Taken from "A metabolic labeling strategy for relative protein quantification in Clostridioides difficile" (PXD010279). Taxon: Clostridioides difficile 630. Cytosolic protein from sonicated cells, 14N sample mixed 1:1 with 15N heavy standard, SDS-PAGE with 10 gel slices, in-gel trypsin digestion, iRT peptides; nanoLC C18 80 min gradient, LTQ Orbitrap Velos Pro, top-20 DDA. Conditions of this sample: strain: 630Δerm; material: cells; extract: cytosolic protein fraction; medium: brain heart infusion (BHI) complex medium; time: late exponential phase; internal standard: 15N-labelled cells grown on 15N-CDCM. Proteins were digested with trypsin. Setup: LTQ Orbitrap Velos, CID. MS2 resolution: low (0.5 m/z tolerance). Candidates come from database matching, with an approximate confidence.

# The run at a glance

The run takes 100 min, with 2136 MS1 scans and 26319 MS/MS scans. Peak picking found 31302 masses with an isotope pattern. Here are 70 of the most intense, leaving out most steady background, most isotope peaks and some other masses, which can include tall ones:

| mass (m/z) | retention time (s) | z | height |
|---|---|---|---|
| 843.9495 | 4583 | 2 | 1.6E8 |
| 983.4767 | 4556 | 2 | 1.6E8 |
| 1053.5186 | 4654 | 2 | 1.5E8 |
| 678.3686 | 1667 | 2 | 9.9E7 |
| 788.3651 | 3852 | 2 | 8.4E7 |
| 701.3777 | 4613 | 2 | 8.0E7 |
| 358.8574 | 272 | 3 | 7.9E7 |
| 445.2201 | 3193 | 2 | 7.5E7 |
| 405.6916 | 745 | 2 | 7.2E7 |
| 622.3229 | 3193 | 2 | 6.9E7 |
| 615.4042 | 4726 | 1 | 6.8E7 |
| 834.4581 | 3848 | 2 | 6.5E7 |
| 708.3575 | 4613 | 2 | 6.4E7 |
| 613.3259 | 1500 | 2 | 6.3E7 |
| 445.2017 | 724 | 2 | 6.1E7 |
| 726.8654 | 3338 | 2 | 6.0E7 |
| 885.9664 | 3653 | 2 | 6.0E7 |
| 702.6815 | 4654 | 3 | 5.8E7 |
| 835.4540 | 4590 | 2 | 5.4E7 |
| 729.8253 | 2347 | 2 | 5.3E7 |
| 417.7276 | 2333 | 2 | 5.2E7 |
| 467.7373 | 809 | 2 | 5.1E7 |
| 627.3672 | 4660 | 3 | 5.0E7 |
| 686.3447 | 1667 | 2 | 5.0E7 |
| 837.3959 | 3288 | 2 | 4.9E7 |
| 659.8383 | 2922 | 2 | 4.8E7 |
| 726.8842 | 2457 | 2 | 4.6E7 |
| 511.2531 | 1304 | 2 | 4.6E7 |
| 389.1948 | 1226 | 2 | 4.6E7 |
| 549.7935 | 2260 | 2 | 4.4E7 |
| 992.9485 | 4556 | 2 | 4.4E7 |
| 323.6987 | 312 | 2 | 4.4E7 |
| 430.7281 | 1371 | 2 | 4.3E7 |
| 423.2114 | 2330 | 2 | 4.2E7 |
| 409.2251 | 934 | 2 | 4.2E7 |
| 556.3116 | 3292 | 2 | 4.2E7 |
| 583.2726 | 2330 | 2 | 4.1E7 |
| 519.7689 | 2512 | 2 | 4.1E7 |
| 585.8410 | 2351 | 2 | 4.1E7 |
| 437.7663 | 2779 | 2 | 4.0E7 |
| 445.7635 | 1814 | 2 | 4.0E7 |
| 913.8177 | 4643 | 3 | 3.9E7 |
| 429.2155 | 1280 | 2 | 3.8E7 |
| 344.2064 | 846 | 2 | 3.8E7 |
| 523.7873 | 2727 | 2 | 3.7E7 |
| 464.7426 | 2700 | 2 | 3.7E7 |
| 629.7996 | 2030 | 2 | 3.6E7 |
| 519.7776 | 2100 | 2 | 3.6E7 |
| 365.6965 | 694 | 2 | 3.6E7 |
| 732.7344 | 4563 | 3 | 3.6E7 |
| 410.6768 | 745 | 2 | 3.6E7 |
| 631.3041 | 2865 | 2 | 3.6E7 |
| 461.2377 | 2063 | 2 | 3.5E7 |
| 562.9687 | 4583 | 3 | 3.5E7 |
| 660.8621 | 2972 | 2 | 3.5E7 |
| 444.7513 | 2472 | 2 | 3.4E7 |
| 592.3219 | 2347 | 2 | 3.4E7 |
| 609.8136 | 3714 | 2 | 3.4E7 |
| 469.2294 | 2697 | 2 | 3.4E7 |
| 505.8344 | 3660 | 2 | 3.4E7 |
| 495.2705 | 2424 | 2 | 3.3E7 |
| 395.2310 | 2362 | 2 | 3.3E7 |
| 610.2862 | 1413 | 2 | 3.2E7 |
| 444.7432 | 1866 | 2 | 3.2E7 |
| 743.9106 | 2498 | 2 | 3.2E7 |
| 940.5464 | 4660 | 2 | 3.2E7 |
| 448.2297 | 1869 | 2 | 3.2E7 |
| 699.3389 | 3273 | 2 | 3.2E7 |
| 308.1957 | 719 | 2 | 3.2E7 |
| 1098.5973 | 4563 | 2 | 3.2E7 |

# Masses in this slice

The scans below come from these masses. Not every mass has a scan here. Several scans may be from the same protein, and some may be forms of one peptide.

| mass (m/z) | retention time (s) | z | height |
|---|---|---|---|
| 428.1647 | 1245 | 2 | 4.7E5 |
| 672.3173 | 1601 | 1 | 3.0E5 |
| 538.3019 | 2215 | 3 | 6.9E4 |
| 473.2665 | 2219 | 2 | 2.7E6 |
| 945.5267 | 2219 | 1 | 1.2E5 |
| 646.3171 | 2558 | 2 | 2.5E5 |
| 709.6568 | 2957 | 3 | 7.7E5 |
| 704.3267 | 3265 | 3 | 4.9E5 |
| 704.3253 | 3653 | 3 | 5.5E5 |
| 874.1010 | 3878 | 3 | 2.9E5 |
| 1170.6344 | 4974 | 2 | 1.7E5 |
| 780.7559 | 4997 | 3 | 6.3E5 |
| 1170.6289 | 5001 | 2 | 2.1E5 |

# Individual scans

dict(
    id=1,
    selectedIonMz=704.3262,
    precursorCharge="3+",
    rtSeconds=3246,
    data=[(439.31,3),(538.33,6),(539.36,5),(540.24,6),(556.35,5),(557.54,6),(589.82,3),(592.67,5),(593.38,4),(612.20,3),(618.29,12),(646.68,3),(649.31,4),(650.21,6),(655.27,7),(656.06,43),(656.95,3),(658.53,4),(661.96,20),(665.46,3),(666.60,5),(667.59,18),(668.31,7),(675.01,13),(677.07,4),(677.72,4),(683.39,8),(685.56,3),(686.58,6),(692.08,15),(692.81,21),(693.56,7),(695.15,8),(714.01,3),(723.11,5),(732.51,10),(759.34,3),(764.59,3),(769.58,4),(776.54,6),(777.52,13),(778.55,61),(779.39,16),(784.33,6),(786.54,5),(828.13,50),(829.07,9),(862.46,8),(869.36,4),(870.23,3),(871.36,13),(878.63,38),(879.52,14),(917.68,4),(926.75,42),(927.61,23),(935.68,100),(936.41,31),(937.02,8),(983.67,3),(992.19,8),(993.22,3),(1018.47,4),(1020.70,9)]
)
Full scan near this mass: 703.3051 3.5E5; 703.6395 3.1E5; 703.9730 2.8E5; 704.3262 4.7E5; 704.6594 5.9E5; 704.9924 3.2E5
Assignment: AGINTVEELANKSEDDM(ox)MK (prob. 60%) or AGINTVEELANKSEDDMM(ox)K (prob. 40%)
From: DNA-directed RNA polymerase subunit alpha (rpoA, Q18CI5)
Labelled peaks, assuming the first: b6-H2O 538.33 | y4 540.24 | b6 556.35 | y11 2+ 649.31 | y5 655.27 | y17 3+ 661.96 | y12 2+ 714.01 | b15-H2O 2+ 777.52 | y13 2+ 778.55 | y6 784.33 | y14 2+ 828.13 | y7 871.36 | y15 2+ 878.63 | y16 2+ 935.68 | y17 2+ 992.19 | y18 2+ 1020.70

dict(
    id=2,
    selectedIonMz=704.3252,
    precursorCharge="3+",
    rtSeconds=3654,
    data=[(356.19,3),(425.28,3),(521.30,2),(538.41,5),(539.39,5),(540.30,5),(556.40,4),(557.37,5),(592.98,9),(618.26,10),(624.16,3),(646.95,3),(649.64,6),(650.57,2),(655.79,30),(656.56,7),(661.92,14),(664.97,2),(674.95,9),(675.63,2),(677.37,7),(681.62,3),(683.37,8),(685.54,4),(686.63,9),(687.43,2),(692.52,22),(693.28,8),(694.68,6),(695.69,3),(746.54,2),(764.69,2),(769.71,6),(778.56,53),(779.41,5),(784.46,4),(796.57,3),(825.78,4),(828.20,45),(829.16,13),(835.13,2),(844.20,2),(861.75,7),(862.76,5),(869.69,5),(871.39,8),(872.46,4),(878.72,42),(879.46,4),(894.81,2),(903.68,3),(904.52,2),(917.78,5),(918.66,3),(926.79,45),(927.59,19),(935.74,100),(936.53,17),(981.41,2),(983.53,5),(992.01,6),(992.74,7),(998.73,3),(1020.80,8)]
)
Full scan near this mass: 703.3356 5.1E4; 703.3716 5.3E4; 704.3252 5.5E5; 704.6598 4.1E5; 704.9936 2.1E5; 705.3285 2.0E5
Assignment: AGINTVEELANKSEDDM(ox)MK (prob. 60%) or AGINTVEELANKSEDDMM(ox)K (prob. 40%)
From: DNA-directed RNA polymerase subunit alpha (rpoA, Q18CI5)
Labelled peaks, assuming the first: b4 356.19 | y3 425.28 | y4 540.30 | b6 556.40 | y10 2+ 592.98 | y17 3+ 661.92 | y13 2+ 778.56 | y14 2+ 828.20 | y7 871.39 | y7 iso1 872.46 | y15 2+ 878.72 | y16 2+ 935.74 | y17 2+ 992.01 | y18 2+ 1020.80

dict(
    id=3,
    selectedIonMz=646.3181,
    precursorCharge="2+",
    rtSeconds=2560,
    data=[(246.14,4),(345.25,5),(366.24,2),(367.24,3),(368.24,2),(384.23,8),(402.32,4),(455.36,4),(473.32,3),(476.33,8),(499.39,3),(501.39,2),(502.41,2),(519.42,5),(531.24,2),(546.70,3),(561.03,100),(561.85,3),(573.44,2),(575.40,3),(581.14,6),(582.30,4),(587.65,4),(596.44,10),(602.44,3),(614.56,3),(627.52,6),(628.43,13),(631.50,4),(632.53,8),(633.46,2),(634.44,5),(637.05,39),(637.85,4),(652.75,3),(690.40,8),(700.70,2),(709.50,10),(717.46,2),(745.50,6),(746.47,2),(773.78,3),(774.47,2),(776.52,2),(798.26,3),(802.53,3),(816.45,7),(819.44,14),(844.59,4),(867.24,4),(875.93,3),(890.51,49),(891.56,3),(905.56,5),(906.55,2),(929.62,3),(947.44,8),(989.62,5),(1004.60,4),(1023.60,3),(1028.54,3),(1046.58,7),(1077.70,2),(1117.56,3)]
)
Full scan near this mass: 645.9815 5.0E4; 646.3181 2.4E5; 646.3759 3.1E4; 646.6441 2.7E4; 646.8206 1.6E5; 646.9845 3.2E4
Assignment: GASSVAEDVMVAR (prob. 99%)
From: Dihydroorotase (pyrC, Q18C47)
Labelled peaks: y2 246.14 | y3 345.25 | b5-H2O 384.23 | b5 402.32 | b6-H2O 455.36 | b6 473.32 | y4 476.33 | y5 575.40 | b7 602.44 | prec-H2O 2+ 637.05 | y6 690.40 | b8 717.46 | b9 816.45 | y7 819.44 | y8 890.51 | y8 iso1 891.56 | b10 947.44 | y9 989.62 | b11-H2O 1028.54 | b11 1046.58 | b12 1117.56

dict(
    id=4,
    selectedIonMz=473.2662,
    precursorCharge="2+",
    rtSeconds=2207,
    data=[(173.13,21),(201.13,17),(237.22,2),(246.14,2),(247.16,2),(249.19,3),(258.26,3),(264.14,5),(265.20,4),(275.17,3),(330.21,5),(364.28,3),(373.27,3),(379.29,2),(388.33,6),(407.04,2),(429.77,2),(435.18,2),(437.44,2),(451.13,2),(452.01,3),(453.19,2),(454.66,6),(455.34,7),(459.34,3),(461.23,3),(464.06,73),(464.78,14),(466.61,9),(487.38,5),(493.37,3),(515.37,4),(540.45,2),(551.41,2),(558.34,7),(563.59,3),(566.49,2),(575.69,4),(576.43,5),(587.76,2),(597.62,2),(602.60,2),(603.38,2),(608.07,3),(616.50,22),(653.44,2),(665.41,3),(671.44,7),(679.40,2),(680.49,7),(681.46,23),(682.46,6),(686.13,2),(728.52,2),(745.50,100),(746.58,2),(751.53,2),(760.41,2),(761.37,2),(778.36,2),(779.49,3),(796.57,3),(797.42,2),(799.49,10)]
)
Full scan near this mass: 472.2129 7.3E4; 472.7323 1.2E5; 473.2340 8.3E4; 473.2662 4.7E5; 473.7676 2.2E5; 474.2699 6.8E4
Assignment: SLEEVIQK (prob. 99%)
From: DNA-directed RNA polymerase subunit alpha (rpoA, Q18CI5)
Labelled peaks: a2 173.13 | b2 201.13 | y2-NH3 258.26 | y2 275.17 | b3 330.21 | y6 2+ 373.27 | y3 388.33 | y7 2+ 429.77 | b4 459.34 | prec-H2O 2+ 464.06 | y4 487.38 | b5 558.34 | y5 616.50 | b6-H2O 653.44 | b6 671.44 | y6 745.50 | y6 iso1 746.58 | b7 799.49

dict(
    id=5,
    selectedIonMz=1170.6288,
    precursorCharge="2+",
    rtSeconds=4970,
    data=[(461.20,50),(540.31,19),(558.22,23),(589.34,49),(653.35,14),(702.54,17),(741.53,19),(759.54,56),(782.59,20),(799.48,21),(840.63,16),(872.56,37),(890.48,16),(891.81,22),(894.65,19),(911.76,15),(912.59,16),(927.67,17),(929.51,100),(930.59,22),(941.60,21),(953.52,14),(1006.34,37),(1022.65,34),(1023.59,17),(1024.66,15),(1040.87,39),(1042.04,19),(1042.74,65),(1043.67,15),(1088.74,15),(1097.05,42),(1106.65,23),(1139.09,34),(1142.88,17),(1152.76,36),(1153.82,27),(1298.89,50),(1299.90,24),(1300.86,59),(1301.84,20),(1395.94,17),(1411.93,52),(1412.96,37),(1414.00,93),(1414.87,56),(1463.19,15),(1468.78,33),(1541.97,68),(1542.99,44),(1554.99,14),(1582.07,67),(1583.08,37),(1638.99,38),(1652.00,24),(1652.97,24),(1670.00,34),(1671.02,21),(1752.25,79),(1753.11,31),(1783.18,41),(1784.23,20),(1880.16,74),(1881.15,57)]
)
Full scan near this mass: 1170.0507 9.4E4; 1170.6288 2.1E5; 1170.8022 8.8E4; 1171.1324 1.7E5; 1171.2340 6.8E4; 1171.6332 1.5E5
Relative to scan 4, the neutral mass is about 1394.73 Da heavier. Shared peaks include scan 4's b5 and b7. Moved by the same mass: that scan's y2 to 1670.00 (y15 here), y3 to 1783.18 (y16 here).
Assignment: SLEEVIQKLEELGLGLKPSEE (prob. 99%)
From: DNA-directed RNA polymerase subunit alpha (rpoA, Q18CI5)
Labelled peaks: y4 461.20 | b5-H2O 540.31 | b5 558.22 | y5 589.34 | b6-H2O 653.35 | y6 702.54 | y7-H2O 741.53 | y7 759.54 | b7-NH3 782.59 | b7 799.48 | y8 872.56 | y9-H2O 911.76 | y9-NH3 912.59 | b8 927.67 | y9 929.51 | y9 iso1 930.59 | y17 2+ 941.60 | y18 2+ 1006.34 | b9-H2O 1022.65 | b9 1040.87 | b9 iso1 1042.04 | y10 1042.74 | y10 iso1 1043.67 | b11 1298.89 | b11 iso1 1299.90 | y12 1300.86 | y12 iso1 1301.84 | y13-H2O 1395.94 | b12 1411.93 | b12 iso1 1412.96 | y13 1414.00 | y13 iso1 1414.87 | b13 1468.78 | y14 1541.97 | y14 iso1 1542.99 | b14 1582.07 | b14 iso1 1583.08 | b15 1638.99 | y15-H2O 1652.00 | y15-H2O iso1 1652.97 | y15 1670.00 | y15 iso1 1671.02 | b16 1752.25 | b16 iso1 1753.11 | y16 1783.18 | y16 iso1 1784.23 | b17 1880.16 | b17 iso1 1881.15

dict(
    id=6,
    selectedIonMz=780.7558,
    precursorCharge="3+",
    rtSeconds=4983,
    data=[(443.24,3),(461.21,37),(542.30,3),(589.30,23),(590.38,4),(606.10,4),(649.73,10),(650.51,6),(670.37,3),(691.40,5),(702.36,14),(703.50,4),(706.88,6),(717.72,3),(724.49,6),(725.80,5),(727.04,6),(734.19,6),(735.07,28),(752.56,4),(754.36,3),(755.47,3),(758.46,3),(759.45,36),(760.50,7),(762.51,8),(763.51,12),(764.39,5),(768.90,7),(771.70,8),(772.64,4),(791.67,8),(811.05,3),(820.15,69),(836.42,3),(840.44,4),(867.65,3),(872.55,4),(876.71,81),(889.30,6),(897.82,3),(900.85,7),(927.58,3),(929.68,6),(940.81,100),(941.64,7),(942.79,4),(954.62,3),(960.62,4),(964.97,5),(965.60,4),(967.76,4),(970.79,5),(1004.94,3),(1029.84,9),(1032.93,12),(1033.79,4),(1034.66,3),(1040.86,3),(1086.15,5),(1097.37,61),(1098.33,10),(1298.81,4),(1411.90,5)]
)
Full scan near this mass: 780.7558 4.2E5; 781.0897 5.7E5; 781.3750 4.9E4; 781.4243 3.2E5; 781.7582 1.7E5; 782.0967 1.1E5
Same neutral mass as scan 5, at another charge and at about the same time. The peaks in common include that scan's b11, b12, y4, y5, y6, y7, y8 and y9.
Assignment: SLEEVIQKLEELGLGLKPSEE (prob. 99%)
From: DNA-directed RNA polymerase subunit alpha (rpoA, Q18CI5)
Labelled peaks: y4-H2O 443.24 | y4 461.21 | y5 589.30 | y5 iso1 590.38 | b11 2+ 649.73 | y6 702.36 | y6 iso1 703.50 | b13 2+ 735.07 | y7 759.45 | y7 iso1 760.50 | y14-H2O 2+ 762.51 | y14 2+ 771.70 | b14 2+ 791.67 | b15 2+ 820.15 | y8 872.55 | b16 2+ 876.71 | b8 927.58 | y9 929.68 | b17 2+ 940.81 | b19 2+ 1032.93 | b20 2+ 1097.37 | b11 1298.81 | b12 1411.90

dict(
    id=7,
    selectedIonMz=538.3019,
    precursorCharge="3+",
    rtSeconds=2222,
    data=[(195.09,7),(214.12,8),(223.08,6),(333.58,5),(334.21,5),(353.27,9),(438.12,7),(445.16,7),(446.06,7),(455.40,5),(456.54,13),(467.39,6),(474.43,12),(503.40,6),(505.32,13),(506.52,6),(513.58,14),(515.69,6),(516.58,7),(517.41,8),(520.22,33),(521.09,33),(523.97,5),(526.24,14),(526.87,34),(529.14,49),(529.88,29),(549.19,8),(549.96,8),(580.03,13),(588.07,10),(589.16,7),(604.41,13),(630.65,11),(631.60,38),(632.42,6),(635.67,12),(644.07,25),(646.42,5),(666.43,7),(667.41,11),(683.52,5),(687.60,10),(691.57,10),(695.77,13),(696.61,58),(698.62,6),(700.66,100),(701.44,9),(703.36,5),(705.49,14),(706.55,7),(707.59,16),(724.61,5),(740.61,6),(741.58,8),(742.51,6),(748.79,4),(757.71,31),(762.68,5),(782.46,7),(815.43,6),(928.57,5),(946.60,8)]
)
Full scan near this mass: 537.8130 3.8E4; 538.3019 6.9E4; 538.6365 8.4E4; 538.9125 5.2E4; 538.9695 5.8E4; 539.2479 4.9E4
Assignment: VNLQKPDITTEQVK (prob. 99%)
From: Vancomycin resistance protein, vanW family (CD630_21490, Q185T7)
Labelled peaks: b2 214.12 | y6 2+ 353.27 | y4 503.40 | b9 2+ or y13 3+ 505.32 | y9 2+ 515.69 | y10 2+ 580.03 | y5 604.41 | y11 2+ 644.07 | y12-H2O 2+ 691.57 | y12 2+ 700.66 | y6 705.49 | y6 iso1 706.55 | y13 2+ 757.71

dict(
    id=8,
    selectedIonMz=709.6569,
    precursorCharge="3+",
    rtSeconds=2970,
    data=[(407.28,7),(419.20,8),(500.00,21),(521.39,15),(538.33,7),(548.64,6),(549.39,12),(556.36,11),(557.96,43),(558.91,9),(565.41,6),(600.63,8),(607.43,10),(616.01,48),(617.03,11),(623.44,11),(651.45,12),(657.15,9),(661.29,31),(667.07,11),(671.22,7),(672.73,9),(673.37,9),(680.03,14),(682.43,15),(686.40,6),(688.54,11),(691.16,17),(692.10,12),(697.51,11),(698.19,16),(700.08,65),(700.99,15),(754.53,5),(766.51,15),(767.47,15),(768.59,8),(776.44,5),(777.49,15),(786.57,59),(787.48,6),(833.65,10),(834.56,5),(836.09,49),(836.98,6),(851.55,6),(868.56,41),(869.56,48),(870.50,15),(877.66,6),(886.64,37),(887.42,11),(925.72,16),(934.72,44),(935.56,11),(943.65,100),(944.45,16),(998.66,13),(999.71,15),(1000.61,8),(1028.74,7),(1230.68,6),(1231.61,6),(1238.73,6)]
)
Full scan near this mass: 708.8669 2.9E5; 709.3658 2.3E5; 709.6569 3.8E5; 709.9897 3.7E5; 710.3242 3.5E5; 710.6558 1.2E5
Assignment: AGINTVEELANKSEDDM(ox)M(ox)K (prob. 99%)
From: DNA-directed RNA polymerase subunit alpha (rpoA, Q18CI5)
Labelled peaks: b10 2+ 500.00 | b6 or y4 556.36 | y14 3+ 557.96 | y9 2+ 565.41 | y10 2+ 600.63 | y11 2+ 657.15 | y5 671.22 | b15-H2O 2+ or y13-H2O 2+ 777.49 | y13 2+ or b15 2+ 786.57 | y14 2+ 836.09 | y15 2+ 886.64 | y16 2+ 943.65 | b10 998.66 | y18 2+ 1028.74

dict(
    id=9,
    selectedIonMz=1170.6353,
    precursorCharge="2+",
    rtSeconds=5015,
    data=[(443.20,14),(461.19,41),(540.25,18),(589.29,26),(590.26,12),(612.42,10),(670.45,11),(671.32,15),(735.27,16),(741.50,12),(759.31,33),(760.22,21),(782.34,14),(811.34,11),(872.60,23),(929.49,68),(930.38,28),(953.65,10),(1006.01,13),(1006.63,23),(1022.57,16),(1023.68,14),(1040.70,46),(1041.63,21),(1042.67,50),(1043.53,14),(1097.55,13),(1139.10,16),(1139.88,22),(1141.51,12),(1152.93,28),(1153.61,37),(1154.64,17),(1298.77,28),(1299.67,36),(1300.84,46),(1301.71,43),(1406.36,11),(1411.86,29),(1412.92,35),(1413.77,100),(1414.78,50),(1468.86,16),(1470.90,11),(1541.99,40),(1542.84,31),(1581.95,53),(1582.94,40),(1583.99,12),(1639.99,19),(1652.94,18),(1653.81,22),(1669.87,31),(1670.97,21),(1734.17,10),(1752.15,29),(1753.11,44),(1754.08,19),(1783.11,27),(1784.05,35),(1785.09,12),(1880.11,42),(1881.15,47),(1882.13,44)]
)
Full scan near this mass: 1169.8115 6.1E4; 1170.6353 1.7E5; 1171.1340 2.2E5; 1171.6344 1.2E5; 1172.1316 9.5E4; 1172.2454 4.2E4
The same neutral mass as scan 6, in a different charge state. Shared peaks include that scan's b11, b12, b13 2+, y4, y5, y7, y8 and y9.
Assignment: SLEEVIQKLEELGLGLKPSEE (prob. 99%)
From: DNA-directed RNA polymerase subunit alpha (rpoA, Q18CI5)
Labelled peaks: y4-H2O 443.20 | y4 461.19 | b5-H2O 540.25 | y5 589.29 | y5 iso1 590.26 | b6 671.32 | b13 2+ 735.27 | y7-H2O 741.50 | y7 759.31 | y7 iso1 760.22 | b7-NH3 782.34 | y8 872.60 | y9 929.49 | y9 iso1 930.38 | y18 2+ 1006.01 | b9-H2O 1022.57 | b9 1040.70 | b9 iso1 1041.63 | y10 1042.67 | y10 iso1 1043.53 | b11 1298.77 | y12 1300.84 | y12 iso1 1301.71 | b12 1411.86 | y13 1413.77 | y13 iso1 1414.78 | b13 1468.86 | y14 1541.99 | y14 iso1 1542.84 | b14 1581.95 | b14 iso1 1582.94 | y15-NH3 1652.94 | y15-NH3 iso1 1653.81 | y15 1669.87 | y15 iso1 1670.97 | b16-H2O 1734.17 | b16 1752.15 | y16 1783.11 | y16 iso1 1784.05 | b17 1880.11 | b17 iso1 1881.15 | y17 1882.13

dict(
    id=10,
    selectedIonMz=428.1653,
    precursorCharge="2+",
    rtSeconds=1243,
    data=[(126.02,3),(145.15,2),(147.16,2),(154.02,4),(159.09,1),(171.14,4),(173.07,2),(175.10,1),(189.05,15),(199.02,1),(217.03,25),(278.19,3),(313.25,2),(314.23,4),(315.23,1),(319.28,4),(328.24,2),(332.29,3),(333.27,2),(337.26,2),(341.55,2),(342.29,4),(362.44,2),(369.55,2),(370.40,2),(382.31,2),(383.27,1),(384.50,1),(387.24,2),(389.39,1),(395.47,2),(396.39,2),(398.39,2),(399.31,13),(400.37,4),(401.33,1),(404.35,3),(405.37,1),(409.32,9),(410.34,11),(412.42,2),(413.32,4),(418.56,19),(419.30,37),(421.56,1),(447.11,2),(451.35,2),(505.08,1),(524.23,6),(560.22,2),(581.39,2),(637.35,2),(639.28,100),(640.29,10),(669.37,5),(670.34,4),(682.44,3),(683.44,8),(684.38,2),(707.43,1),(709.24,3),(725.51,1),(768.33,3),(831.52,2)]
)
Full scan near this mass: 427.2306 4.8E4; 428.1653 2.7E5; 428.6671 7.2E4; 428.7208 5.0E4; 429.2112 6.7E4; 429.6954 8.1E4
Assignment: SEDDMMK (prob. 99%)
From: DNA-directed RNA polymerase subunit alpha (rpoA, Q18CI5)
Labelled peaks: a2 189.05 | b2 217.03 | y2 278.19 | b3-H2O 314.23 | b3 332.29 | y3 409.32 | prec-H2O 2+ 419.30 | y4 524.23 | y5 639.28 | y5 iso1 640.29 | b6 709.24 | y6 768.33

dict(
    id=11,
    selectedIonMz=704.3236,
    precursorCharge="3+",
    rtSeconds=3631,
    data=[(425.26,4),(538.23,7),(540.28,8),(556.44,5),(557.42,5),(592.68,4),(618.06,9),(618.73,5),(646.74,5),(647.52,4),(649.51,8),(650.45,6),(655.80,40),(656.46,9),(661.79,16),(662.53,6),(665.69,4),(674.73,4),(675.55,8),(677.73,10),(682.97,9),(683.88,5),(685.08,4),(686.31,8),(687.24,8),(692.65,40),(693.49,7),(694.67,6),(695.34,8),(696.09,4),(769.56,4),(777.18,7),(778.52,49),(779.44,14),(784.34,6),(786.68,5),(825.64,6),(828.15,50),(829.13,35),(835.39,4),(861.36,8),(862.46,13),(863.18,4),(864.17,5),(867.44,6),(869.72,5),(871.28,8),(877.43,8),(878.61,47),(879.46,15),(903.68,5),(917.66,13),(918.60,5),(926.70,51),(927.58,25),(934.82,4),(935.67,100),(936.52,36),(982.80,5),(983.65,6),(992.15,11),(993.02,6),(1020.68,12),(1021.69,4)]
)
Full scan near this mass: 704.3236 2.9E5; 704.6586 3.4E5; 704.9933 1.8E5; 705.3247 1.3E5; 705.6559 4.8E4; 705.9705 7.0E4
Against scan 8, this peptide measures about 16.00 Da lighter. Moved by the same mass, divided by the ion's charge: that scan's y11 2+ to 649.51, y14 2+ to 828.15, y15 2+ to 878.61, y16 2+ to 935.67, y18 2+ to 1020.68.
Assignment: AGINTVEELANKSEDDM(ox)MK (prob. 70%) or AGINTVEELANKSEDDMM(ox)K (prob. 25%)
From: DNA-directed RNA polymerase subunit alpha (rpoA, Q18CI5)
Labelled peaks, assuming the first: y3 425.26 | y4 540.28 | b6 556.44 | y11 2+ 649.51 | y17 3+ 661.79 | y13 2+ 778.52 | y6 784.34 | y14 2+ 828.15 | y7 871.28 | y15 2+ 878.61 | b17 2+ 917.66 | y16 2+ 935.67 | y17 2+ 992.15 | y18 2+ 1020.68

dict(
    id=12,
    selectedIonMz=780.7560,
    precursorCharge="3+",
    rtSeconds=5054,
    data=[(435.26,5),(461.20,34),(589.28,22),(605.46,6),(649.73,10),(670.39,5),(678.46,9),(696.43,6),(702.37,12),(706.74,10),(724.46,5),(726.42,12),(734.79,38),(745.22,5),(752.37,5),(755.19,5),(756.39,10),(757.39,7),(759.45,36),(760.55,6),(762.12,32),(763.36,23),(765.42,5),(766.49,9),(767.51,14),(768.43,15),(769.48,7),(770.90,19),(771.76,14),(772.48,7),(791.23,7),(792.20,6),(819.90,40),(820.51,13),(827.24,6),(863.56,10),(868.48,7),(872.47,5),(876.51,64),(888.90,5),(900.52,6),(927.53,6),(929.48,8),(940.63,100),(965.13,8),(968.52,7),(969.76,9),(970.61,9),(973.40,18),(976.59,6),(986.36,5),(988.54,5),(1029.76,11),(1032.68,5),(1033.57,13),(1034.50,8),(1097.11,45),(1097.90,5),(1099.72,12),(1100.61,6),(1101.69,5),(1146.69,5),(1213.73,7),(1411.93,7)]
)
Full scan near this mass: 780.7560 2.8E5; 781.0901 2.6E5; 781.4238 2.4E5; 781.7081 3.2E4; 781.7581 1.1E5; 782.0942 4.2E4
Same precursor as scan 6. Recurring here: that scan's b19 2+, b20 2+, y4, y5, y6, y7, y8 and y9.
Assignment: SLEEVIQKLEELGLGLKPSEE (prob. 99%)
From: DNA-directed RNA polymerase subunit alpha (rpoA, Q18CI5)
Labelled peaks: y4 461.20 | y5 589.28 | b11 2+ 649.73 | y6 702.37 | b12 2+ 706.74 | b13 2+ 734.79 | y7 759.45 | y7 iso1 760.55 | b15 2+ 819.90 | y8 872.47 | b16 2+ 876.51 | b8 927.53 | y9 929.48 | b17 2+ 940.63 | b19 2+ 1032.68 | b20 2+ 1097.11 | b12 1411.93

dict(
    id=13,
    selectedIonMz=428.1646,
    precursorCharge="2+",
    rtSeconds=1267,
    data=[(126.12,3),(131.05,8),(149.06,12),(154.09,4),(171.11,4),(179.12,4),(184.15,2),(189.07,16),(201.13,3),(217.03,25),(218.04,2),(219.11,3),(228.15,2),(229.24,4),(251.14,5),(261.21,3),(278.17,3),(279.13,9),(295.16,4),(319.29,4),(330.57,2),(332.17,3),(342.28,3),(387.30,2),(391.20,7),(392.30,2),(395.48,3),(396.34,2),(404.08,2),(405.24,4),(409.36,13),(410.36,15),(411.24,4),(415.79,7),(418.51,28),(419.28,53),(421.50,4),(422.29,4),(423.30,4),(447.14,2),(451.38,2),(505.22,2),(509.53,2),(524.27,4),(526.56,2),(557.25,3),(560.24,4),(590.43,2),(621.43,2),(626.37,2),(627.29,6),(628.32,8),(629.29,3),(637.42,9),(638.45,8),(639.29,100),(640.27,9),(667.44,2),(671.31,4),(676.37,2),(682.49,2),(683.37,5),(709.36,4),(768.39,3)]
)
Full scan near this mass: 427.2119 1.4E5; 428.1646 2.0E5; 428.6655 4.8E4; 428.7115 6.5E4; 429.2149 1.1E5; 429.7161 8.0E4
Same precursor as scan 10 and at about the same time. The peaks in common include scan 10's b2, b3, b6, y2, y3, y4, y5 and y6.
Assignment: SEDDMMK (prob. 99%)
From: DNA-directed RNA polymerase subunit alpha (rpoA, Q18CI5)
Labelled peaks: a2 189.07 | b2 217.03 | y2-NH3 261.21 | y2 278.17 | b3 332.17 | y3-H2O 391.20 | y3 409.36 | prec-H2O 2+ 419.28 | b4 447.14 | y4 524.27 | b5-H2O 560.24 | y5 639.29 | y5 iso1 640.27 | b6 709.36 | y6 768.39

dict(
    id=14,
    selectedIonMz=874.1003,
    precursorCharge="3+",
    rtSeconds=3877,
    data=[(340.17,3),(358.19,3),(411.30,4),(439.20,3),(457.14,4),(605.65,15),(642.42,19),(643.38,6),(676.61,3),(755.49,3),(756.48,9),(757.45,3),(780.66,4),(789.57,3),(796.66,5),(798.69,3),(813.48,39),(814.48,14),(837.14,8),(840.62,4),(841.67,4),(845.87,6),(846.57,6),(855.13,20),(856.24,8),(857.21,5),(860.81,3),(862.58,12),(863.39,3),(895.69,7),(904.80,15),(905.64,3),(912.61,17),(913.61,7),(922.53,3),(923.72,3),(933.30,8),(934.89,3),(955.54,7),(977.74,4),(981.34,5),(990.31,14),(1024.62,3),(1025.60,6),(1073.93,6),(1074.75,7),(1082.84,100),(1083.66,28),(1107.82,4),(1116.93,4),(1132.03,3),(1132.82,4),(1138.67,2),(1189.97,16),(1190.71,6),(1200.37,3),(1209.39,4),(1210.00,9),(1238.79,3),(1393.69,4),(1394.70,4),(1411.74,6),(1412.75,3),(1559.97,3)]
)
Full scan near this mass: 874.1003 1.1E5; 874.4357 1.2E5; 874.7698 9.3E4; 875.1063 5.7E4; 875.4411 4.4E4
Assignment: ELDVPLSFHEEDPSLVGNPGVNAGK (prob. 99%)
From: Dihydroorotase (pyrC, Q18C47)
Labelled peaks: b3-H2O 340.17 | b3 358.19 | b4-H2O 439.20 | y13 2+ 605.65 | y7 642.42 | y7 iso1 643.38 | y8 756.48 | y8 iso1 757.45 | y9 813.48 | y9 iso1 814.48 | b15 2+ 855.13 | b16 2+ 904.80 | y10 912.61 | y10 iso1 913.61 | y19 2+ 977.74 | b18 2+ 990.31 | y11 1025.60 | y21 2+ 1082.84 | y23 2+ 1189.97 | b23 2+ 1209.39 | b12-H2O 1393.69 | b12-H2O iso1 1394.70 | b12 1411.74 | b12 iso1 1412.75

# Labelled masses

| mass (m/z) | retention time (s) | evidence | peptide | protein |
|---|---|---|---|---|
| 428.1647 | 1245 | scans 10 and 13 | SEDDMMK | rpoA |
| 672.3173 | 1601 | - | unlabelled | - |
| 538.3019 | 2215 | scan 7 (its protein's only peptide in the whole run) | VNLQKPDITTEQVK | Vancomycin resistance protein, vanW family (Q185T7) (rests on one peptide) |
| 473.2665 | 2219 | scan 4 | SLEEVIQK | rpoA |
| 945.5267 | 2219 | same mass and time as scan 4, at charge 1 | SLEEVIQK | rpoA |
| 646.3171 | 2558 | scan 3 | GASSVAEDVMVAR | pyrC |
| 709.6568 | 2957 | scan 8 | AGINTVEELANKSEDDM(ox)M(ox)K | rpoA |
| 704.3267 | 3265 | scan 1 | AGINTVEELANKSEDDM(ox)MK (site uncertain) | rpoA |
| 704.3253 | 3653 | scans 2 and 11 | AGINTVEELANKSEDDM(ox)MK (site uncertain) | rpoA |
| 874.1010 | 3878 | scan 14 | ELDVPLSFHEEDPSLVGNPGVNAGK | pyrC |
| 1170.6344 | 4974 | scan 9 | SLEEVIQKLEELGLGLKPSEE | rpoA |
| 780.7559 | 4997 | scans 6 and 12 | SLEEVIQKLEELGLGLKPSEE | rpoA |
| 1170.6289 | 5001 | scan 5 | SLEEVIQKLEELGLGLKPSEE | rpoA |

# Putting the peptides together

- Scans 1, 2, 4, 5, 6, 8, 9, 10, 11, 12 and 13: 4 peptides of DNA-directed RNA polymerase subunit alpha (rpoA, Q18CI5). These scans cover residues 269-287 and 295-315 of its 315 residues.
- Scans 3 and 14: 2 peptides of Dihydroorotase (pyrC, Q18C47). These scans cover residues 170-194 and 203-215 of its 421 residues.